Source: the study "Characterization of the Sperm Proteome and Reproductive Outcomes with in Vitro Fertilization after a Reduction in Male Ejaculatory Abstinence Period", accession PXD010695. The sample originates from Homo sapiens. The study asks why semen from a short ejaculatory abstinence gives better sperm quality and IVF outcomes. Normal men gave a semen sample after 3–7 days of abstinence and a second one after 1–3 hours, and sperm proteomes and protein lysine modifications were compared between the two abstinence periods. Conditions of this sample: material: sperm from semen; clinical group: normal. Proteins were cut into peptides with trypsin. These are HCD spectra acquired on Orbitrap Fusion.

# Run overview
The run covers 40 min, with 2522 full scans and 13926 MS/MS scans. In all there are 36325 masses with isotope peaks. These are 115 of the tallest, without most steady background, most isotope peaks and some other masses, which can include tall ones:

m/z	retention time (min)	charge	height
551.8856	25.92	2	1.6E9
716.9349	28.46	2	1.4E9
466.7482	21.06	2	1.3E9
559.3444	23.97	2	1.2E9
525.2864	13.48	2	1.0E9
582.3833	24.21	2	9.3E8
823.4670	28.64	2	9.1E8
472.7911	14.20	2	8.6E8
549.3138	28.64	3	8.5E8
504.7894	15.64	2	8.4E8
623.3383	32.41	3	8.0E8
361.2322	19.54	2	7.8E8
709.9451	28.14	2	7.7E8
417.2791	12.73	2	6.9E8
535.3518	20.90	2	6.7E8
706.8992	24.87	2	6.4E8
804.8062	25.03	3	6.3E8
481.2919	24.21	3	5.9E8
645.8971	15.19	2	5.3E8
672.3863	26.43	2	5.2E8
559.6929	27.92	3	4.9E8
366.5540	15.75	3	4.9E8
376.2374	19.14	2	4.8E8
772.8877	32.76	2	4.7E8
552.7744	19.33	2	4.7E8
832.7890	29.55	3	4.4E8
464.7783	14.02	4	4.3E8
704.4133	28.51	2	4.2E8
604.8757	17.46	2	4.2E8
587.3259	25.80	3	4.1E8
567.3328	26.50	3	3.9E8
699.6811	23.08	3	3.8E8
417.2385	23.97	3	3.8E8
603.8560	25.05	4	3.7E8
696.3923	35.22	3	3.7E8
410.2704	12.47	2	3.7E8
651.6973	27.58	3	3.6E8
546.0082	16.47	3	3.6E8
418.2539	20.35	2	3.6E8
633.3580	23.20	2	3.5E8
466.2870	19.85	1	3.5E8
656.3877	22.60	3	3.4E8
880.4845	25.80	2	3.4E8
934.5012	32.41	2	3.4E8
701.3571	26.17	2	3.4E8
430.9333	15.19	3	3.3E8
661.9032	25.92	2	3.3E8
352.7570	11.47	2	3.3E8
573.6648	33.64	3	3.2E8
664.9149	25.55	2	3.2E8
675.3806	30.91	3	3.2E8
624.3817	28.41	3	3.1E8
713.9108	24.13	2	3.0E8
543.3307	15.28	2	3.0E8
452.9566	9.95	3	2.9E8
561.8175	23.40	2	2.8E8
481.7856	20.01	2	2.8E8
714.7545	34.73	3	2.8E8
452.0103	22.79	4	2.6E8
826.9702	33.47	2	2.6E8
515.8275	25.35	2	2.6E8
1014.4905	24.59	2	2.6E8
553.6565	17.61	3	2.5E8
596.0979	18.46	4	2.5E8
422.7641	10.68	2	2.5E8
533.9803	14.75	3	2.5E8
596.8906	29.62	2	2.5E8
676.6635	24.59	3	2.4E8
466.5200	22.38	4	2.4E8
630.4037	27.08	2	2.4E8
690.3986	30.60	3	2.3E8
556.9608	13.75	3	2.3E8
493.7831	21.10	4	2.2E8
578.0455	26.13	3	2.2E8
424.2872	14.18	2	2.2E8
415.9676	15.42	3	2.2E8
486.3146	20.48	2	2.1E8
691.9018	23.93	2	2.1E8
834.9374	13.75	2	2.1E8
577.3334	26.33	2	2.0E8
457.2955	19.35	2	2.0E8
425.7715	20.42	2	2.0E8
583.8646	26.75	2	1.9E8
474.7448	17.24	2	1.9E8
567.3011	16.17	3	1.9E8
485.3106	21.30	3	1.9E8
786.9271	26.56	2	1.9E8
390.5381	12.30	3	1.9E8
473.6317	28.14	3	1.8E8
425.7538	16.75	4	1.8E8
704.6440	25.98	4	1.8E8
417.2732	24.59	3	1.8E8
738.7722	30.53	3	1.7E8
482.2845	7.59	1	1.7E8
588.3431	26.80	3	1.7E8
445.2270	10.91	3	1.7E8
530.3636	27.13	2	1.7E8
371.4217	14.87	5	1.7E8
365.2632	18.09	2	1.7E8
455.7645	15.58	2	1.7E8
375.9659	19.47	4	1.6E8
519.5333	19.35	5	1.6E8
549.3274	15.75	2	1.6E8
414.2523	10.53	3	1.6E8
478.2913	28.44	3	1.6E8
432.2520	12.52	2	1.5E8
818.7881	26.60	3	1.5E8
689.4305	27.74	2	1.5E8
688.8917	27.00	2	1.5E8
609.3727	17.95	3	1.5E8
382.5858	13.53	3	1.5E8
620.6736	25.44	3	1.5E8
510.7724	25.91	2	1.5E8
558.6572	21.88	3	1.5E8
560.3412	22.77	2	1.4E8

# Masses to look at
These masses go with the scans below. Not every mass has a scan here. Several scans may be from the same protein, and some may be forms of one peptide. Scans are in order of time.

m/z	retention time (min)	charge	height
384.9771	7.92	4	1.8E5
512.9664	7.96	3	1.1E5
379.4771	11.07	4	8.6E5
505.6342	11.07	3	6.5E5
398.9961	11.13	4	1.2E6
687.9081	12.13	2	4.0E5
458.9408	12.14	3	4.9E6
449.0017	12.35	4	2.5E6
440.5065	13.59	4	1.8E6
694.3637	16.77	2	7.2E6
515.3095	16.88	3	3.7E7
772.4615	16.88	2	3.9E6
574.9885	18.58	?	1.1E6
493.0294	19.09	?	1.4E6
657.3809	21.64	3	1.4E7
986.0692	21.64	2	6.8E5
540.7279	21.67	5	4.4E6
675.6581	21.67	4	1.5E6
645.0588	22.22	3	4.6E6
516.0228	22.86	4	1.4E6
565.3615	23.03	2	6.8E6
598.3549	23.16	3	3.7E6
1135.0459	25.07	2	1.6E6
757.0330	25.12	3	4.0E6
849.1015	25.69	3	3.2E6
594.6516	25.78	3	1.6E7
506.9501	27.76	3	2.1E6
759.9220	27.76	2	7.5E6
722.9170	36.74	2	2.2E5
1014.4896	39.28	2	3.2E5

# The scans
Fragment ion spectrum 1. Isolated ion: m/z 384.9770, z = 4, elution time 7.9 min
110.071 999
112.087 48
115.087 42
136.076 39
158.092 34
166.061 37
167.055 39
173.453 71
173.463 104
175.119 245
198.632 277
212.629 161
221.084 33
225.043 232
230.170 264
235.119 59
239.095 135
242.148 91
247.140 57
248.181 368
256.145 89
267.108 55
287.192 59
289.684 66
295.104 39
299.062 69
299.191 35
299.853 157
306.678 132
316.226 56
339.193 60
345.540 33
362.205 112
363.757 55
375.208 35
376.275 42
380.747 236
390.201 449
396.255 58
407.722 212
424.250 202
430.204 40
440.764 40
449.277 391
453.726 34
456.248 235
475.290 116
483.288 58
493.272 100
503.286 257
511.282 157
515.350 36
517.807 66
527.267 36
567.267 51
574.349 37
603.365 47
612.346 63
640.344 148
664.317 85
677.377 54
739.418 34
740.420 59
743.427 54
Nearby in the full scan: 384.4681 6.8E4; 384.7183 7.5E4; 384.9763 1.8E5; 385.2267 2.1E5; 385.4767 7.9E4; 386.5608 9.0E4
Potential peptides:
- [+229.1629]-C[+57.0215]LHHEVK[+229.1629]R (0.99)
Annotated peaks:
110.071  imm(H)
112.087  imm(R-NH3)
158.092  y1-NH3
175.119  y1
230.170  tag ion
267.108  int. HE
299.853  y5+++
316.226  y3++
345.540  y6+++
362.205  a1
380.747  y4++
390.201  b1
440.764  y5-NH3++
449.277  y5++
453.726  b5++
475.290  a2
503.286  b2
515.350  y2-NH3
517.807  y6++
574.349  y7++
612.346  a3
640.344  b3

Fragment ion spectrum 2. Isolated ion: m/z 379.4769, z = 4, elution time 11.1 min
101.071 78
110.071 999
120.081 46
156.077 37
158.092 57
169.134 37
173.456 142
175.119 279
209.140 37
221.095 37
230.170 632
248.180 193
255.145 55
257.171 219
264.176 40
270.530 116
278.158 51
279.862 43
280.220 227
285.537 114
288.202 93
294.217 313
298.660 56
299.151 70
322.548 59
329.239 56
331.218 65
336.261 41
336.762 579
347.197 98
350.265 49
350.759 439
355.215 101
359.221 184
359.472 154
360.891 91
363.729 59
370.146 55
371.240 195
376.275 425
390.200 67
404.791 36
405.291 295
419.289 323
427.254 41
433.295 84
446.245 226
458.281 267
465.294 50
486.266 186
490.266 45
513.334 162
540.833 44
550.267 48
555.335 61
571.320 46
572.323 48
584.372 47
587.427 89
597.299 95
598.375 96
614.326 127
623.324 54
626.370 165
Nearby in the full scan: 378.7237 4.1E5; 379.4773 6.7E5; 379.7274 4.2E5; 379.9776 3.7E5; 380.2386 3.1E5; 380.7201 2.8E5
Potential peptides:
- [+229.1629]-K[+229.1629]IHQDM[+15.9949]IR (0.99)
Annotated peaks:
101.071  imm(Q)
110.071  imm(H)
158.092  y1-NH3
175.119  y1
230.170  tag ion
279.862  b3+++
288.202  y2
294.217  b1++
322.548  b4+++
350.759  b2++
360.891  b5+++
371.240  y3-CH4SO
419.289  b3++
486.266  y4-CH4SO
540.833  b5++
550.267  y4
587.427  b1
614.326  y5-CH4SO

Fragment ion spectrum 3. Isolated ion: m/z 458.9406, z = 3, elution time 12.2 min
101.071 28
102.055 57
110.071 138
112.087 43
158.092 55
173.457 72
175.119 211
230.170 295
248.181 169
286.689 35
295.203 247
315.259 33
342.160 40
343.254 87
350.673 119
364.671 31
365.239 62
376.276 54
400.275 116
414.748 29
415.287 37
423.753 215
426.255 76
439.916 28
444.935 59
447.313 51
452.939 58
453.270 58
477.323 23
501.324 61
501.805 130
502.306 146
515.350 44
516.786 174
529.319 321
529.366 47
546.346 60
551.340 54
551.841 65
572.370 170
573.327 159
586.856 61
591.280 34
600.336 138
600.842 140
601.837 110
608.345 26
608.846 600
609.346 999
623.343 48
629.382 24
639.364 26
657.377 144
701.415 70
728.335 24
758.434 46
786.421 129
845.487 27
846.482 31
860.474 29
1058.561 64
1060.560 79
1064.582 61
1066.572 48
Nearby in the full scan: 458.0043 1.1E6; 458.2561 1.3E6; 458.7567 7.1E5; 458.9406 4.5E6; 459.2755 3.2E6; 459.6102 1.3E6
Potential peptides:
- [+229.1629]-LGEQEGK[+229.1629]R (0.99)
Annotated peaks:
101.071  imm(Q)
102.055  imm(E)
112.087  imm(R-NH3)
158.092  y1-NH3
175.119  y1
230.170  tag ion
286.689  y3-NH3++
295.203  y3++
315.259  a1
343.254  b1
400.275  b2
414.748  y5-H2O++
423.753  y5++
452.939  p-H2O+++
453.270  p-NH3+++
501.324  a3
515.350  y2-NH3
516.786  y7++
529.319  b3
572.370  y3-NH3
629.382  a4
639.364  b4-H2O
657.377  b4
701.415  y4-NH3
786.421  b5

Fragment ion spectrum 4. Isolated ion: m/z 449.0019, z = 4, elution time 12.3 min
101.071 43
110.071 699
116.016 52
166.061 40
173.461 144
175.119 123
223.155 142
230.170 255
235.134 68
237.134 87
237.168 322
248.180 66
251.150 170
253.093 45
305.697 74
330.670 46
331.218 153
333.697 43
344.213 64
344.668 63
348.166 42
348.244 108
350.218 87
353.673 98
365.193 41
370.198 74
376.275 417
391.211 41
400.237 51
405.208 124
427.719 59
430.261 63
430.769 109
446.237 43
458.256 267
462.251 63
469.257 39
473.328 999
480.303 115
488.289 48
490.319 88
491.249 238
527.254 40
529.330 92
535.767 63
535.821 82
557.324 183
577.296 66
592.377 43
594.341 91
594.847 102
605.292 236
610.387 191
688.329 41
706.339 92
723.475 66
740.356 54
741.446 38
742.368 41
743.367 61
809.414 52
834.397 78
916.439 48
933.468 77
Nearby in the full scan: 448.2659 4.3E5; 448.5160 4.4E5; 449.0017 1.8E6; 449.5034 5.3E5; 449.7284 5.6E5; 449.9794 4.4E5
Potential peptides:
- [+229.1629]-TC[+57.0215]NTQVHLHPK[+229.1629] (0.99)
Annotated peaks:
101.071  imm(Q)
110.071  imm(H)
223.155  int. HL-CO
230.170  tag ion
237.134  int. VH
237.168  y2++
251.150  int. HL
305.697  y3++
331.218  b1
350.218  int. VHL
365.193  int. QVH
376.275  y1
430.769  y5++
473.328  y2
480.303  y6++
491.249  b2
527.254  b7-NH3++
535.767  b7++
535.821  y7-NH3++
577.296  a3
592.377  y3-H2O
605.292  b3
610.387  y3
688.329  b4-H2O
706.339  b4
723.475  y4
834.397  b5
916.439  b6-NH3
933.468  b6

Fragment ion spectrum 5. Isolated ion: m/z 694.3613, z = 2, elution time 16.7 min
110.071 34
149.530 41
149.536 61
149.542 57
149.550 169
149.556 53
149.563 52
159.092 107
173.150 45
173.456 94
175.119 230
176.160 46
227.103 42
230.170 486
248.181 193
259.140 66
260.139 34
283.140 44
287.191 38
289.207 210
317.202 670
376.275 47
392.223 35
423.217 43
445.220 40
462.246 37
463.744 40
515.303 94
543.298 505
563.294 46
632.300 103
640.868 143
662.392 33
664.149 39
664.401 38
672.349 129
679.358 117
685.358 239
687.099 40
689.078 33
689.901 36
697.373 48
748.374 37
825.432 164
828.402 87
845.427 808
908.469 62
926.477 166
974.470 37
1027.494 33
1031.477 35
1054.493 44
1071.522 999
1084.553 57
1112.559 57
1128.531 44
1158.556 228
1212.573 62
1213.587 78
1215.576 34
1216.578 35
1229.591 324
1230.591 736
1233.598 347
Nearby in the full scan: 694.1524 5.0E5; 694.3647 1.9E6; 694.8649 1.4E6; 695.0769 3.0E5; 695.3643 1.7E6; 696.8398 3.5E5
Potential peptides:
- [+229.1629]-SPEPGQTWTR (0.99)
Annotated peaks:
159.092  imm(W)
175.119  y1
227.103  int. PE
230.170  tag ion
259.140  y2-NH3
283.140  int. PGQ
289.207  a1
317.202  b1
423.217  y7++
445.220  y3-NH3
462.246  y3
515.303  a3
543.298  b3
563.294  y4
679.358  b5-H2O
685.358  p-H2O++
697.373  b5
748.374  y6
825.432  b6
828.402  y7-NH3
845.427  y7
908.469  b7-H2O
926.477  b7
974.470  y8
1054.493  y9-NH3
1071.522  y9
1112.559  b8

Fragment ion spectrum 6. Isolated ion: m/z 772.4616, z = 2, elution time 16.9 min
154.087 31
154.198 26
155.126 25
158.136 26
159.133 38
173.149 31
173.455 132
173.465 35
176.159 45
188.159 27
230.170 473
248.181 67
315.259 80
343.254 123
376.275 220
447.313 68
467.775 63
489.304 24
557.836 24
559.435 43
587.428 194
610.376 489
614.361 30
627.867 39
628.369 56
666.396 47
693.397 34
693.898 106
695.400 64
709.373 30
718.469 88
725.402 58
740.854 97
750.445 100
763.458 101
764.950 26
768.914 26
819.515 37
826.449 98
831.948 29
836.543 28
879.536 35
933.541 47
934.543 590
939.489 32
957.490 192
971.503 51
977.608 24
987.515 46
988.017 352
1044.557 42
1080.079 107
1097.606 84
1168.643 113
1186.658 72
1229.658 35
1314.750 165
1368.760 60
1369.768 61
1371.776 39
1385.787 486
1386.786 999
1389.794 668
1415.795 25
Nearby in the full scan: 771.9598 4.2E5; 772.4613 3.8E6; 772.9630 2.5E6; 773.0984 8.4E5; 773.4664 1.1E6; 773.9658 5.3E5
Potential peptides:
- [+229.1629]-K[+229.1629]MTDYAK[+229.1629] (0.99)
Annotated peaks:
230.170  tag ion
376.275  y1
447.313  y2
467.775  b4++
559.435  a1
587.428  b1
610.376  y3
718.469  b2
725.402  y4
763.458  p-H2O++
819.515  b3
826.449  y5
934.543  b4
957.490  y6
1097.606  b5
1168.643  b6

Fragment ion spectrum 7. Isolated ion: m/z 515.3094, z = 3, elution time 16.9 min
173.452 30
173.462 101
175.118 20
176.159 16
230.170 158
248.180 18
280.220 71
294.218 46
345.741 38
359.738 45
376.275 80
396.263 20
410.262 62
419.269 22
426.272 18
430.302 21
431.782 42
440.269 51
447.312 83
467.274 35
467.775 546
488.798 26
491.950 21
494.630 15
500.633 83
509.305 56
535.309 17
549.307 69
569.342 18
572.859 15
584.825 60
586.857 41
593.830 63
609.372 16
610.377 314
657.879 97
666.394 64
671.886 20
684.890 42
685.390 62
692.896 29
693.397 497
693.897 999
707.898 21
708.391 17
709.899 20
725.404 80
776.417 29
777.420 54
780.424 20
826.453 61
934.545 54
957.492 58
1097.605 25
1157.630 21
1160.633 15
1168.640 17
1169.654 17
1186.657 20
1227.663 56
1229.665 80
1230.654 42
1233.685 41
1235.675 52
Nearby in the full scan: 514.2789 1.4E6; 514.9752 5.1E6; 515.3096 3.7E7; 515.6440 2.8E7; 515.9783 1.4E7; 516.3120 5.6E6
Same neutral mass as scan 6, in a different charge state and at about the same time. Shared peaks include that scan's b5, b6, y1, y2, y3, y4, y5 and y6.
Potential peptides:
- [+229.1629]-K[+229.1629]MTDYAK[+229.1629] (0.99)
Annotated peaks:
230.170  tag ion
294.218  b1++
359.738  b2++
376.275  y1
410.262  b3++
447.312  y2
467.775  b4++
509.305  p-H2O+++
549.307  b5++
584.825  b6++
610.377  y3
725.404  y4
826.453  y5
934.545  b4
957.492  y6
1097.605  b5
1168.640  b6
1169.654  b6 iso1

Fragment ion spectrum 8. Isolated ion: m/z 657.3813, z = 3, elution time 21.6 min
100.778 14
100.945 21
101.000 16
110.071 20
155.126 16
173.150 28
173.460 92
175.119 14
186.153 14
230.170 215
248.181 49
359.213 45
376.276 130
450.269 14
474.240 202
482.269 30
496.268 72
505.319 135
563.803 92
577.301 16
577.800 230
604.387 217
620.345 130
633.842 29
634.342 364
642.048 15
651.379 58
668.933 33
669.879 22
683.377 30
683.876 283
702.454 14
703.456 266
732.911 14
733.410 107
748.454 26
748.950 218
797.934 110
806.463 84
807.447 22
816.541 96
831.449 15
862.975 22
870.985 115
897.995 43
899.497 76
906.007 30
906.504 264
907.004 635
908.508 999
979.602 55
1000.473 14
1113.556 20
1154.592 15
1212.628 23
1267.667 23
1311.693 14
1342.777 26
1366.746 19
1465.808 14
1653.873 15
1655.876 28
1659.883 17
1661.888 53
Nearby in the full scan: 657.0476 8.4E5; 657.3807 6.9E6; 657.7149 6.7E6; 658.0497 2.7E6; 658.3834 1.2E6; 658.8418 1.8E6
Potential peptides:
- [+229.1629]-EDC[+57.0215]K[+229.1629]YIVVEK[+229.1629] (0.99)
Annotated peaks:
230.170  tag ion
359.213  b1
376.276  y1
474.240  b2
496.268  b4++
505.319  y2
577.800  b5++
604.387  y3
634.342  b6++
651.379  p-H2O+++
668.933  y7++
683.876  b7++
703.456  y4
733.410  b8++
748.950  y8++
797.934  b9++
806.463  y9++
816.541  y5
979.602  y6
1154.592  b5
1267.667  b6
1366.746  b7
1465.808  b8

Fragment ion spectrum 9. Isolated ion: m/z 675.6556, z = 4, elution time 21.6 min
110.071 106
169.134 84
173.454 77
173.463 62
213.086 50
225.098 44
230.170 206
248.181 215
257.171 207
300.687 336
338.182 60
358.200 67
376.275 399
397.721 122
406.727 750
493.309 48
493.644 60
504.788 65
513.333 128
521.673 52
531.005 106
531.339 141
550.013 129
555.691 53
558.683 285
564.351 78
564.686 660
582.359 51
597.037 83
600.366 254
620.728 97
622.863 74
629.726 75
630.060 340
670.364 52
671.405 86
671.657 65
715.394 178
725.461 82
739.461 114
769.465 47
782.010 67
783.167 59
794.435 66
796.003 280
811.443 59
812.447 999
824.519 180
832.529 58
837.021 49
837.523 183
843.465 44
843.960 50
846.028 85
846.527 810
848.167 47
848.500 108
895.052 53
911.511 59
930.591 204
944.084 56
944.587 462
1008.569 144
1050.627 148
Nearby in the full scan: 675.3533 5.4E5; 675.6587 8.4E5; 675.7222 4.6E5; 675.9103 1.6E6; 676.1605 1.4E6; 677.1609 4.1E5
Potential peptides:
- [+229.1629]-YK[+229.1629]K[+229.1629]PSWLTPVPDSHK[+229.1629] (0.99)
Annotated peaks:
110.071  imm(H)
213.086  int. PD
225.098  int. SH
230.170  tag ion
257.171  y2++
300.687  y3++
358.200  y4++
376.275  y1
397.721  y5-H2O++
406.727  y5++
493.309  b6+++
493.644  b6+++ iso1
504.788  y7++
513.333  y2
531.005  b7+++
531.339  b7+++ iso1
564.686  b8+++
582.359  y3-H2O
597.037  b9+++
600.366  y3
630.060  b10+++
671.405  p-NH3++++
671.657  p-NH3++++ iso1
715.394  y4
739.461  b6++
794.435  y5-H2O
796.003  b7++
812.447  y5
837.523  b8-H2O++
846.527  b8++
895.052  b9++
911.511  y6
944.587  b10++
1008.569  y7
1050.627  b12++

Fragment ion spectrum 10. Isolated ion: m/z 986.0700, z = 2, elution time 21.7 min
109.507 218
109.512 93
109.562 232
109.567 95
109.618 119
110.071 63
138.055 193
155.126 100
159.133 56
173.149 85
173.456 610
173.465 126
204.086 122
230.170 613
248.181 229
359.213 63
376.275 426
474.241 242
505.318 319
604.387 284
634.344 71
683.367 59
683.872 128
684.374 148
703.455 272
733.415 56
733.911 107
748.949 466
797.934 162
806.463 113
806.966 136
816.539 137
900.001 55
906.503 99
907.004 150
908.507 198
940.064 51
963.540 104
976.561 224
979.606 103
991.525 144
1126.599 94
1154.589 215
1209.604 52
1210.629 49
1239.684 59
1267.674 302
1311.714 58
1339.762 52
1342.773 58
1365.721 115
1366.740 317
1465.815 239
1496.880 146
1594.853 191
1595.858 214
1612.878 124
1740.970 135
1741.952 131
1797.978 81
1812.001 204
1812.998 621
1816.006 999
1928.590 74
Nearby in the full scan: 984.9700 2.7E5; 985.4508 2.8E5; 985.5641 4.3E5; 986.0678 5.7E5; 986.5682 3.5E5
Potential peptides:
- [+229.1629]-EDC[+57.0215]K[+229.1629]YIVVEK[+229.1629] as its M+1 isotope (0.99)
Annotated peaks:
230.170  tag ion
359.213  b1
376.275  y1
474.241  b2
505.318  y2
604.387  y3
634.344  b6++
683.872  b7++
684.374  b7++ iso1
703.455  y4
733.415  b8++
733.911  b8++ iso1
748.949  y8++
797.934  b9++
806.463  y9++
806.966  y9++ iso1
816.539  y5
963.540  a4
976.561  p-H2O++
979.606  y6
991.525  b4
1126.599  a5
1154.589  b5
1239.684  a6
1267.674  b6
1366.740  b7
1465.815  b8
1496.880  y8
1594.853  b9
1595.858  b9 iso1

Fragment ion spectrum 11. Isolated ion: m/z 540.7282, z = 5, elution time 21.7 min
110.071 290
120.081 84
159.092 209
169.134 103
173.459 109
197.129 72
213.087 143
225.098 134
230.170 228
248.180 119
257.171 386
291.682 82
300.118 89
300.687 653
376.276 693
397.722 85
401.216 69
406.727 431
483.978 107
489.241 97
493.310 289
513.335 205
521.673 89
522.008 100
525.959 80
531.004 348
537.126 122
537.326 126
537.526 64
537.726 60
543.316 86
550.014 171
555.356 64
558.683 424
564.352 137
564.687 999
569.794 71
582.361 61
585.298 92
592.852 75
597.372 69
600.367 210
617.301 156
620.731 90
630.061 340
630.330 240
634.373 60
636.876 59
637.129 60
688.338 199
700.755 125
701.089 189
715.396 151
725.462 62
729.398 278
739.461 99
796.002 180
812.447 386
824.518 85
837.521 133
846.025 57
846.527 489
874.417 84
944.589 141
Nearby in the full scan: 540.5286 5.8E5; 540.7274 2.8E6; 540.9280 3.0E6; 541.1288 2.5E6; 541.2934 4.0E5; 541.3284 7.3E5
Same neutral mass as scan 9, in a different charge state and at about the same time. Shared peaks include that scan's y1, y2, y2++, y3, y3++, y4, y5 and y5++.
Potential peptides:
- [+229.1629]-YK[+229.1629]K[+229.1629]PSWLTPVPDSHK[+229.1629] (0.99)
Annotated peaks:
110.071  imm(H)
159.092  imm(W)
169.134  int. PV-CO
197.129  int. PV
213.087  int. PD
225.098  int. SH
230.170  tag ion
257.171  y2++
291.682  y3-H2O++
300.118  int. PDS
300.687  y3++
376.276  y1
397.722  y5-H2O++
401.216  int. WLT
406.727  y5++
493.310  b6+++
513.335  y2
531.004  b7+++
537.126  p-H2O^5
537.326  p-NH3^5
537.526  p-NH3^5 iso1
537.726  p-NH3^5 iso2
564.687  b8+++
582.361  y3-H2O
600.367  y3
630.061  b10+++
700.755  b12+++
701.089  b12+++ iso1
715.396  y4
739.461  b6++
796.002  b7++
812.447  y5
837.521  b8-H2O++
846.527  b8++
944.589  b10++

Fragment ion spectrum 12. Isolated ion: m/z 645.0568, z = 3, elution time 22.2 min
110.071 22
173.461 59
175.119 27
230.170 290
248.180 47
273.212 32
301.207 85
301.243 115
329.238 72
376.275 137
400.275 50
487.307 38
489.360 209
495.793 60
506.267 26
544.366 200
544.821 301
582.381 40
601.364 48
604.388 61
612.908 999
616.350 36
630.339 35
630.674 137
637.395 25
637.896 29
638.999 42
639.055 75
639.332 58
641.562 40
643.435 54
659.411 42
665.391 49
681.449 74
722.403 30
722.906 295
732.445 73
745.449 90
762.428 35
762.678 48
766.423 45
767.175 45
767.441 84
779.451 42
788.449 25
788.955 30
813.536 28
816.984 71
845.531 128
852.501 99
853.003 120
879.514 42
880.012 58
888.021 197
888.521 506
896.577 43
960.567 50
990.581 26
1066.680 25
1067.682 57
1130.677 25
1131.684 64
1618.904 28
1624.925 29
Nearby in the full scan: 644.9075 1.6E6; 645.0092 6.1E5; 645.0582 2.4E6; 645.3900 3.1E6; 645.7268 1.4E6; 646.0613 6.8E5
Potential peptides:
- [+229.1629]-AVRM[+15.9949]RTGAENLLK[+229.1629] (0.85)
Annotated peaks:
230.170  tag ion
273.212  a1
301.207  b1
376.275  y1
400.275  b2
487.307  y7++
489.360  y2
544.821  b8++
639.055  p-H2O+++
722.906  b11++
767.441  y11++
779.451  b12++
816.984  y12++
845.531  y5
960.567  b6

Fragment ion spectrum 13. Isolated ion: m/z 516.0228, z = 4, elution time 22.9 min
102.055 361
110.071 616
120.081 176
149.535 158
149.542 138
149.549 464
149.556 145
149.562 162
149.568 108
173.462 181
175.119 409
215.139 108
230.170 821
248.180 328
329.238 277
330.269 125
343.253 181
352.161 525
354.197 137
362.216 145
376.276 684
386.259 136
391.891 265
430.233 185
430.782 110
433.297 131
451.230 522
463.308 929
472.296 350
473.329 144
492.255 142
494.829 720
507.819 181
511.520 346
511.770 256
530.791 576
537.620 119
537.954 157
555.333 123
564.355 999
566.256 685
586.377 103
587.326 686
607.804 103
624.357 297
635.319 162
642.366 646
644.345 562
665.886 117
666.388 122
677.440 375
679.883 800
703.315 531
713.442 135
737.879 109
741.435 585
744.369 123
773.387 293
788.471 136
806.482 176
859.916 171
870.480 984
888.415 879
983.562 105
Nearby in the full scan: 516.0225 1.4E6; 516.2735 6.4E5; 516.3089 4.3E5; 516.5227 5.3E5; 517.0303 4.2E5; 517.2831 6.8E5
Potential peptides:
- [+229.1629]-IEDGEDLK[+229.1629]HDFER (0.99)
Annotated peaks:
102.055  imm(E)
110.071  imm(H)
120.081  imm(F)
175.119  y1
230.170  tag ion
343.253  b1
352.161  y5++
354.197  y6+++
391.891  y7+++
430.233  y8+++
451.230  y3
472.296  b2
492.255  y10+++
511.520  p-H2O++++
511.770  p-NH3++++
530.791  y6++
537.620  b10+++
537.954  b10+++ iso1
566.256  y4
586.377  int. DLK[+229.1629]
587.326  b3
644.345  b4
679.883  b8++
703.315  y5
737.879  y10++
773.387  b5
859.916  y12++
888.415  b6
Probably mixed in: [+229.1629]-VPESVELTSK[+229.1629] (3+), giving y1 376.276, y2 463.308, b3 555.333, y3 564.355, b4 642.366, y4 677.440, b5 741.435, y5 806.482, b6 870.480, b7 983.562

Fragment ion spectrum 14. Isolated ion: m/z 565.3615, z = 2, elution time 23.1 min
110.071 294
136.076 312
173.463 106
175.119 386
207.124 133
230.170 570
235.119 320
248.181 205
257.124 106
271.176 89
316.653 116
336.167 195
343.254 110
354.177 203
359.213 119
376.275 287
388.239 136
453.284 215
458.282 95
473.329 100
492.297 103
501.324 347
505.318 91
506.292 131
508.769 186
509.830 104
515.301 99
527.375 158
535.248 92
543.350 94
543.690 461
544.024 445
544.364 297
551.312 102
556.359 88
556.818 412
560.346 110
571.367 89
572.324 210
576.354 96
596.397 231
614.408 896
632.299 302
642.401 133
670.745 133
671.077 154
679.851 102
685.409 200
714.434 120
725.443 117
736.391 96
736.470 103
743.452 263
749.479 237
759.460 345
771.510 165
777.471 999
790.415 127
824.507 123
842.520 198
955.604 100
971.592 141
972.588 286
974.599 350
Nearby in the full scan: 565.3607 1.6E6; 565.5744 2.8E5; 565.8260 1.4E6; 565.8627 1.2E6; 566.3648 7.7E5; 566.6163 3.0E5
Potential peptides:
- [+229.1629]-EVIATVIR (0.90)
Annotated peaks:
175.119  y1
230.170  tag ion
271.176  y2-NH3
359.213  b1
458.282  b2
556.359  p-H2O++
571.367  b3
614.408  a4
642.401  b4
725.443  b5-H2O
743.452  b5
771.510  y7
824.507  b6-H2O
842.520  b6
955.604  b7

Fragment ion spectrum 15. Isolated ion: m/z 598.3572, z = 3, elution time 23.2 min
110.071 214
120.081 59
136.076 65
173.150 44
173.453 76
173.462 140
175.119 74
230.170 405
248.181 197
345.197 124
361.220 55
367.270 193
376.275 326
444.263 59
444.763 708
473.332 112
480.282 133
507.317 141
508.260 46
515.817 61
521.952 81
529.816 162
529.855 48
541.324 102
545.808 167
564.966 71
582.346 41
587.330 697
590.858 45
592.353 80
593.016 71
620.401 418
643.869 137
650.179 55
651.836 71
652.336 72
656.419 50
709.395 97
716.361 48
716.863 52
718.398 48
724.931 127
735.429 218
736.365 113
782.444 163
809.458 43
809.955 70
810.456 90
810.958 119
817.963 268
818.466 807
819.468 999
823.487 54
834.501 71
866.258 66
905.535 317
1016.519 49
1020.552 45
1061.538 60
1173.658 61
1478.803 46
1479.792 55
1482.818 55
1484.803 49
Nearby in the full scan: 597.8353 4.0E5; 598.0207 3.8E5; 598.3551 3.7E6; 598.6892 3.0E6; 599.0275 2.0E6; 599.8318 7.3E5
Potential peptides:
- [+229.1629]-DAK[+229.1629]DAVDLMK[+229.1629] (0.90)
Annotated peaks:
230.170  tag ion
345.197  b1
376.275  y1
444.263  y6-H2O++
444.763  b4++
480.282  b5++
507.317  y2
529.816  b6++
587.330  b7++
592.353  p-H2O+++
620.401  y3
643.869  b8++
709.395  b9++
718.398  y4-NH3
724.931  y9++
735.429  y4
834.501  y5
905.535  y6
1020.552  y7
1173.658  b7

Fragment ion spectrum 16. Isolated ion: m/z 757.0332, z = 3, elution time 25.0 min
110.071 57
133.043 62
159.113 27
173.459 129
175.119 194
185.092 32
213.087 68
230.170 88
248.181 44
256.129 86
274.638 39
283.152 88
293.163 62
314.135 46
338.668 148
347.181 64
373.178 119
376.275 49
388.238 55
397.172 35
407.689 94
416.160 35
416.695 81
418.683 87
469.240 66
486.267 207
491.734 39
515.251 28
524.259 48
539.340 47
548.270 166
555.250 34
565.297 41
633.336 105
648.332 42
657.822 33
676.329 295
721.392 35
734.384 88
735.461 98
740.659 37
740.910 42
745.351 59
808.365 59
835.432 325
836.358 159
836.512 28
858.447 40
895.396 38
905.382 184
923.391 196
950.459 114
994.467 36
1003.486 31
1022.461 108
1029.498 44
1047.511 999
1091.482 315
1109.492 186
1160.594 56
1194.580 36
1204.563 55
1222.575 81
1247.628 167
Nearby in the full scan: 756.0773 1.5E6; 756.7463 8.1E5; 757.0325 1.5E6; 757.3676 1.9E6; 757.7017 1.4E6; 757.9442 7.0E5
Potential peptides:
- [+229.1629]-GTC[+57.0215]QC[+57.0215]SVSLPDTTFPVDR (0.99)
Annotated peaks:
133.043  imm(C(cam))
175.119  y1
185.092  int. PD-CO
213.087  int. PD
230.170  tag ion
314.135  int. PDT
388.238  b2
469.240  y4-NH3
486.267  y4
515.251  y9-H2O++
524.259  y9++
548.270  b3
633.336  y5
648.332  a4
676.329  b4
734.384  y6
808.365  a5
835.432  y7
836.358  b5
895.396  a6
905.382  b6-H2O
923.391  b6
950.459  y8
994.467  a7
1022.461  b7
1029.498  y9-H2O
1047.511  y9
1091.482  b8-H2O
1109.492  b8
1160.594  y10
1194.580  a9
1204.563  b9-H2O
1222.575  b9
1247.628  y11

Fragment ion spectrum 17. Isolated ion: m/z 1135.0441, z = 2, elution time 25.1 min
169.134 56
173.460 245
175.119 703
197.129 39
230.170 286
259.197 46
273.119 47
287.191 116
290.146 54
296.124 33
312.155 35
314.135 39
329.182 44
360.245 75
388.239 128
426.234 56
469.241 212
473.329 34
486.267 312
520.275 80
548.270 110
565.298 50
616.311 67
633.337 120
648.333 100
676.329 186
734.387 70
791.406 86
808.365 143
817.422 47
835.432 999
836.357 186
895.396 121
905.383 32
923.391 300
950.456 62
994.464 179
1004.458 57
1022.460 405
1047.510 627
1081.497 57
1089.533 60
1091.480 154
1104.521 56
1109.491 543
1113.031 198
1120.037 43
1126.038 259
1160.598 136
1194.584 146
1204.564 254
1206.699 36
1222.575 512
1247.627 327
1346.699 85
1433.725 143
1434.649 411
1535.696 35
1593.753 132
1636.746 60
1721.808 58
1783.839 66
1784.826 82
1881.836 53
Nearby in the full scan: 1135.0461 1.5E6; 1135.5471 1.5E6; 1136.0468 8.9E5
Same neutral mass as scan 16, in a different charge state and at about the same time. Shared peaks include scan 16's y4, y5, y6, y7, y8, y9, y10 and y11.
Potential peptides:
- [+229.1629]-GTC[+57.0215]QC[+57.0215]SVSLPDTTFPVDR (0.99)
Annotated peaks:
169.134  int. PV-CO
175.119  y1
197.129  int. PV
230.170  tag ion
259.197  a1
273.119  y2-NH3
287.191  b1
290.146  y2
296.124  int. PDT-H2O
312.155  int. PVD
314.135  int. PDT
360.245  a2
388.239  b2
469.241  y4-NH3
486.267  y4
520.275  a3
548.270  b3
616.311  y5-NH3
633.337  y5
648.333  a4
676.329  b4
734.387  y6
808.365  a5
817.422  y7-H2O
835.432  y7
836.357  b5
895.396  a6
905.383  b6-H2O
923.391  b6
950.456  y8
994.464  a7
1004.458  b7-H2O
1022.460  b7
1047.510  y9
1081.497  a8
1091.480  b8-H2O
1109.491  b8
1126.038  p-H2O++
1160.598  y10
1194.584  a9
1204.564  b9-H2O
1222.575  b9
1247.627  y11
1346.699  y12
1433.725  y13
1434.649  b11
1535.696  b12
1593.753  y14
1636.746  b13
1721.808  y15
1881.836  y16

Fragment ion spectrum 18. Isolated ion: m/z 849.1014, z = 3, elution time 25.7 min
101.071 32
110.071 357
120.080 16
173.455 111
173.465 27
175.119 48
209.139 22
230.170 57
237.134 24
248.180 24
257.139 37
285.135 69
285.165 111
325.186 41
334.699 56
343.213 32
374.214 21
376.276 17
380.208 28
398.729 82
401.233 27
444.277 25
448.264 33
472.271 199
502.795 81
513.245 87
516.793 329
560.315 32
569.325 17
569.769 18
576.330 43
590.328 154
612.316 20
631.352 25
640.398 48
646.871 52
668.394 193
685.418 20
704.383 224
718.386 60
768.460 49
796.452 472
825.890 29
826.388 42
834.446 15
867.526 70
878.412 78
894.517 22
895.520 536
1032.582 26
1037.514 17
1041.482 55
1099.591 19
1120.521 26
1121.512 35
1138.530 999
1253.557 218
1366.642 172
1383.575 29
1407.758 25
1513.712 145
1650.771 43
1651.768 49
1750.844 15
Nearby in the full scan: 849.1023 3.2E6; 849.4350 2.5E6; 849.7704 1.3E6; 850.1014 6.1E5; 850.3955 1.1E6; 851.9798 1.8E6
Potential peptides:
- [+229.1629]-GNAPVQVHFLDPYC[+57.0215]SASVAGAR (0.99)
Annotated peaks:
101.071  imm(Q)
110.071  imm(H)
120.080  imm(F)
175.119  y1
209.139  int. VH-CO
230.170  tag ion
237.134  int. VH
257.139  int. HF-CO
285.135  int. HF
285.165  y3-H2O
325.186  int. PVQ
374.214  y4
401.233  b2
444.277  a3
472.271  b3
513.245  int. HFLD
516.793  b8++
560.315  y6
569.325  b4
569.769  y11++
590.328  b9++
631.352  y7
640.398  a5
646.871  b10++
668.394  b5
704.383  b11++
718.386  y8
768.460  a6
796.452  b6
825.890  y15++
826.388  y15++ iso1
834.446  b13++
867.526  a7
878.412  y9
895.520  b7
1032.582  b8
1037.514  y19++
1041.482  y10
1120.521  y11-H2O
1121.512  y11-NH3
1138.530  y11
1253.557  y12
1366.642  y13
1407.758  b11
1513.712  y14
1650.771  y15
1651.768  y15 iso1

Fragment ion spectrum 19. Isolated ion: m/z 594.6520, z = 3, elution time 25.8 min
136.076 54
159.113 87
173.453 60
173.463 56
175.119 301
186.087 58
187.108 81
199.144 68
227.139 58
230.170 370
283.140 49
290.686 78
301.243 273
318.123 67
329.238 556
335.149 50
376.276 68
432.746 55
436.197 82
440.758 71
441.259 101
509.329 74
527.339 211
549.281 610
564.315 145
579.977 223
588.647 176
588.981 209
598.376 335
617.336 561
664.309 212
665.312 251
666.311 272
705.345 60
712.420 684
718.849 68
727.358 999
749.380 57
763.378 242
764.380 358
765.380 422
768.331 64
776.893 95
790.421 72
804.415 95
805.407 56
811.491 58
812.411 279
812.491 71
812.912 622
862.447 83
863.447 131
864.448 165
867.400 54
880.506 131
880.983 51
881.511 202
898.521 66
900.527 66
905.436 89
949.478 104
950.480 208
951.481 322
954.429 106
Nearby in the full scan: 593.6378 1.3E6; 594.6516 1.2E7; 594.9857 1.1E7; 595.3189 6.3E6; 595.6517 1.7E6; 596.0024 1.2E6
Potential peptides: not identified

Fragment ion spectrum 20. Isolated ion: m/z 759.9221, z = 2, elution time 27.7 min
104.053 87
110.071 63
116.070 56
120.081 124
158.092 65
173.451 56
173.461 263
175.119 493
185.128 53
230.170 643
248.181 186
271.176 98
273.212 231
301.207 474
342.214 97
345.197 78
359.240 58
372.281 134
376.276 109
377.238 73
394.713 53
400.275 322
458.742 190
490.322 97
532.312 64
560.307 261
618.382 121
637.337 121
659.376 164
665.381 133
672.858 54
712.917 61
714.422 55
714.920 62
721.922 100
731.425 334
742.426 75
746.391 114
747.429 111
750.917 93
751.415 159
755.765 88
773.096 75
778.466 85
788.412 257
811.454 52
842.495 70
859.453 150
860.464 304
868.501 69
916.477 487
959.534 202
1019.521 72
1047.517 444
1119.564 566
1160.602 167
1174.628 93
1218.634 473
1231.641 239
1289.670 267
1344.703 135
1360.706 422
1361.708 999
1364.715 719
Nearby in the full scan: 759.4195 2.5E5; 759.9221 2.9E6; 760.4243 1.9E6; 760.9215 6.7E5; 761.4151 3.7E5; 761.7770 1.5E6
Potential peptides:
- [+229.1629]-AVC[+57.0215]VEAGMIALR (0.99)
Annotated peaks:
104.053  imm(M)
158.092  y1-NH3
175.119  y1
185.128  int. IA
230.170  tag ion
271.176  y2-NH3
273.212  a1
301.207  b1
342.214  y3-NH3
359.240  y3
372.281  a2
400.275  b2
532.312  a3
560.307  b3
659.376  b4
731.425  y7
750.917  p-H2O++
751.415  p-H2O++ iso1
788.412  b5
859.453  b6
860.464  y8
916.477  b7
959.534  y9
1019.521  a8
1047.517  b8
1119.564  y10
1160.602  b9
1218.634  y11
1231.641  b10

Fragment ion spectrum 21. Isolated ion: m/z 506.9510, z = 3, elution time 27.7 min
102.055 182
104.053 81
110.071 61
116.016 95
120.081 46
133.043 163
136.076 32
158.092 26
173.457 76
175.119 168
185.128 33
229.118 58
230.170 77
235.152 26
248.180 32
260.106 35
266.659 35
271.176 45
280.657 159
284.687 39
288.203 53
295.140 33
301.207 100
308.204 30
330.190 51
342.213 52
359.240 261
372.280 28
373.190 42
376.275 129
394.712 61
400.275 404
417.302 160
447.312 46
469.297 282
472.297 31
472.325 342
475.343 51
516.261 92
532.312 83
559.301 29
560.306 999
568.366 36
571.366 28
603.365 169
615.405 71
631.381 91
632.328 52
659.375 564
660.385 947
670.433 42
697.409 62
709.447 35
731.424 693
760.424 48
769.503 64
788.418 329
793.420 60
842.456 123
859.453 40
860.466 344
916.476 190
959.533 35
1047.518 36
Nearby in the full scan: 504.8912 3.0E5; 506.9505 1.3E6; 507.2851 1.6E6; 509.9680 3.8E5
Same neutral mass as scan 20, at another charge and at about the same time. Recurring here: that scan's b6, b7, b8, y1, y3, y7, y8 and y9.
Potential peptides:
- [+229.1629]-AVC[+57.0215]VEAGMIALR (0.99)
Annotated peaks:
102.055  imm(E)
104.053  imm(M)
133.043  imm(C(cam))
158.092  y1-NH3
175.119  y1
185.128  int. IA
229.118  int. VE
230.170  tag ion
260.106  int. VC[+57.0215]
271.176  y2-NH3
288.203  y2
301.207  b1
342.213  y3-NH3
359.240  y3
372.280  a2
373.190  int. AGMI
400.275  b2
472.325  y4
532.312  a3
560.306  b3
603.365  y5
631.381  a4
659.375  b4
660.385  y6
731.424  y7
760.424  a5
788.418  b5
842.456  y8-H2O
859.453  b6
860.466  y8
916.476  b7
959.533  y9
1047.518  b8

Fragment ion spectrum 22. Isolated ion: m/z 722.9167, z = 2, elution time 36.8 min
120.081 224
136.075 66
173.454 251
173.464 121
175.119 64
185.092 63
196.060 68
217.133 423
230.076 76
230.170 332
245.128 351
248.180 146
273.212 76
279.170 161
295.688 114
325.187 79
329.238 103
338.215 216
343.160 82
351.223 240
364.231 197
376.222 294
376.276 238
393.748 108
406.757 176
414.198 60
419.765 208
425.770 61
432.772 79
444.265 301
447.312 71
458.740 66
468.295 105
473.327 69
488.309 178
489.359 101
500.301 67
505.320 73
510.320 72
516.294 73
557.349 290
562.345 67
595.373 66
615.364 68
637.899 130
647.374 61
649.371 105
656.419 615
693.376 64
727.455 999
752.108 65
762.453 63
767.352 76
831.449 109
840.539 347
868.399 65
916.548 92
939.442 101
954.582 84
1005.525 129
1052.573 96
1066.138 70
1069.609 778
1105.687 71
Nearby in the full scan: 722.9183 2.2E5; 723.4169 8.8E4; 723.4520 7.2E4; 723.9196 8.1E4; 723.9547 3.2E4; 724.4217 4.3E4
Potential peptides:
- [+229.1629]-VDIVAINDPFI (0.99)
Annotated peaks:
120.081  imm(F)
217.133  int. PF-CO
230.076  int. ND
230.170  tag ion
245.128  int. PF
279.170  y2
329.238  b1
343.160  int. IND
376.222  y3
414.198  int. AIND
444.265  b2
557.349  b3
656.419  b4
727.455  b5
840.539  b6
954.582  b7
1052.573  b8-NH3
1069.609  b8

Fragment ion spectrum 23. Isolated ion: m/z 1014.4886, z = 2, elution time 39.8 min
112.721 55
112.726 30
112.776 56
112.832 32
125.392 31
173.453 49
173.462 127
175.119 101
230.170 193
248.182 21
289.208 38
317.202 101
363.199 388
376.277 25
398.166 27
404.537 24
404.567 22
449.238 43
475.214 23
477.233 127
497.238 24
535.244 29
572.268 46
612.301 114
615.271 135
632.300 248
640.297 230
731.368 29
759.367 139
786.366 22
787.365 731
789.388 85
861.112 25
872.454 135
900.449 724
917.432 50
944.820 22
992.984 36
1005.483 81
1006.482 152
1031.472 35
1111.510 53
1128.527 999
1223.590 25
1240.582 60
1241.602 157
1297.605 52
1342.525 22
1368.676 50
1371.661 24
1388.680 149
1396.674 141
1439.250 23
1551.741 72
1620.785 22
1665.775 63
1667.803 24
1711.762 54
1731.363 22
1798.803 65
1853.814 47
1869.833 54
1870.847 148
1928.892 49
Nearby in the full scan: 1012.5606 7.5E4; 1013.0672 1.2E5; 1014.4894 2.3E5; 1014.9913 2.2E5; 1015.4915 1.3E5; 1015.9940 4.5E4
Potential peptides:
- [+229.1629]-SC[+57.0215]YFIPNEGVPGDSTR (0.99)
Annotated peaks:
175.119  y1
230.170  tag ion
289.208  a1
317.202  b1
363.199  y3
398.166  int. PNEG
449.238  a2
477.233  b2
497.238  int. PNEGV
535.244  y5
612.301  a3
615.271  y6-NH3
632.300  y6
640.297  b3
731.368  y7
759.367  a4
787.365  b4
872.454  a5
900.449  b5
917.432  y9
1005.483  p-H2O++
1031.472  y10
1111.510  y11-NH3
1128.527  y11
1223.590  y12-H2O
1240.582  b8
1241.602  y12
1297.605  b9
1368.676  a10
1371.661  y13-NH3
1388.680  y13
1396.674  b10
1551.741  y14
1665.775  b13
1711.762  y15

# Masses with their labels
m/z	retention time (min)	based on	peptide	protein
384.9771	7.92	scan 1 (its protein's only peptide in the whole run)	[+229.1629]-C[+57.0215]LHHEVK[+229.1629]R	RABEP2 (rests on one peptide)
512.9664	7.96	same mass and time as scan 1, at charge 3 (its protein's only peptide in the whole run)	[+229.1629]-C[+57.0215]LHHEVK[+229.1629]R	RABEP2 (rests on one peptide)
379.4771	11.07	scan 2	[+229.1629]-K[+229.1629]IHQDM[+15.9949]IR	PSME4
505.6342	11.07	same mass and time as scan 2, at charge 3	[+229.1629]-K[+229.1629]IHQDM[+15.9949]IR	PSME4
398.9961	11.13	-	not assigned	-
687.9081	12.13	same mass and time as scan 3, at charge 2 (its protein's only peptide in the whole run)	[+229.1629]-LGEQEGK[+229.1629]R	KPNA6 (rests on one peptide)
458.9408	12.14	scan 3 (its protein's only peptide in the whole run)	[+229.1629]-LGEQEGK[+229.1629]R	KPNA6 (rests on one peptide)
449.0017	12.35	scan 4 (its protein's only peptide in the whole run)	[+229.1629]-TC[+57.0215]NTQVHLHPK[+229.1629]	CYLD (rests on one peptide)
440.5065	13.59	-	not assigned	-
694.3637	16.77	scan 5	[+229.1629]-SPEPGQTWTR	AHNAK
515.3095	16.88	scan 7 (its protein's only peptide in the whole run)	[+229.1629]-K[+229.1629]MTDYAK[+229.1629]	PSMD8 (rests on one peptide)
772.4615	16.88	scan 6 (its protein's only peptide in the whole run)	[+229.1629]-K[+229.1629]MTDYAK[+229.1629]	PSMD8 (rests on one peptide)
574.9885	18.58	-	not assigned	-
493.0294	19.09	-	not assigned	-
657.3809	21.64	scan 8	[+229.1629]-EDC[+57.0215]K[+229.1629]YIVVEK[+229.1629]	MSMB
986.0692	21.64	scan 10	[+229.1629]-EDC[+57.0215]K[+229.1629]YIVVEK[+229.1629] as its M+1 isotope	MSMB
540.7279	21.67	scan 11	[+229.1629]-YK[+229.1629]K[+229.1629]PSWLTPVPDSHK[+229.1629]	PSME4
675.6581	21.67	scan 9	[+229.1629]-YK[+229.1629]K[+229.1629]PSWLTPVPDSHK[+229.1629]	PSME4
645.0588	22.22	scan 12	[+229.1629]-AVRM[+15.9949]RTGAENLLK[+229.1629]	RHPN2
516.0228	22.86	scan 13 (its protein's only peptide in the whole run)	[+229.1629]-IEDGEDLK[+229.1629]HDFER	MYO9B (rests on one peptide)
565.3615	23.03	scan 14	[+229.1629]-EVIATVIR	PSME4
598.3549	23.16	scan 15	[+229.1629]-DAK[+229.1629]DAVDLMK[+229.1629]	BPHL
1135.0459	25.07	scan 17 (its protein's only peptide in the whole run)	[+229.1629]-GTC[+57.0215]QC[+57.0215]SVSLPDTTFPVDR	OLFM4 (rests on one peptide)
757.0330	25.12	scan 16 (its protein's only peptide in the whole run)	[+229.1629]-GTC[+57.0215]QC[+57.0215]SVSLPDTTFPVDR	OLFM4 (rests on one peptide)
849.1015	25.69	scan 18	[+229.1629]-GNAPVQVHFLDPYC[+57.0215]SASVAGAR	RHPN2
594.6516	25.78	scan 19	not assigned	-
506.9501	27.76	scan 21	[+229.1629]-AVC[+57.0215]VEAGMIALR	PSMC3
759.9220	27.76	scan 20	[+229.1629]-AVC[+57.0215]VEAGMIALR	PSMC3
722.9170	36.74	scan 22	[+229.1629]-VDIVAINDPFI	GAPDH
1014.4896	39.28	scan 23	[+229.1629]-SC[+57.0215]YFIPNEGVPGDSTR	MSMB

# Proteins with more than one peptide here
- Scans 2, 9, 11 and 14: 3 peptides of Proteasome activator complex subunit 4 (PSME4, Q14997). These scans cover residues 373-387, 866-873 and 962-969 of its 1843 residues.
- Scans 8, 10 and 23: 2 peptides of Beta-microseminoprotein (MSMB, P08118). These scans cover residues 21-36 and 91-100 of its 114 residues.
- Scans 12 and 18: 2 peptides of Rhophilin-2 (RHPN2, Q8IUC4). These scans cover residues 50-62 and 532-553 of its 686 residues.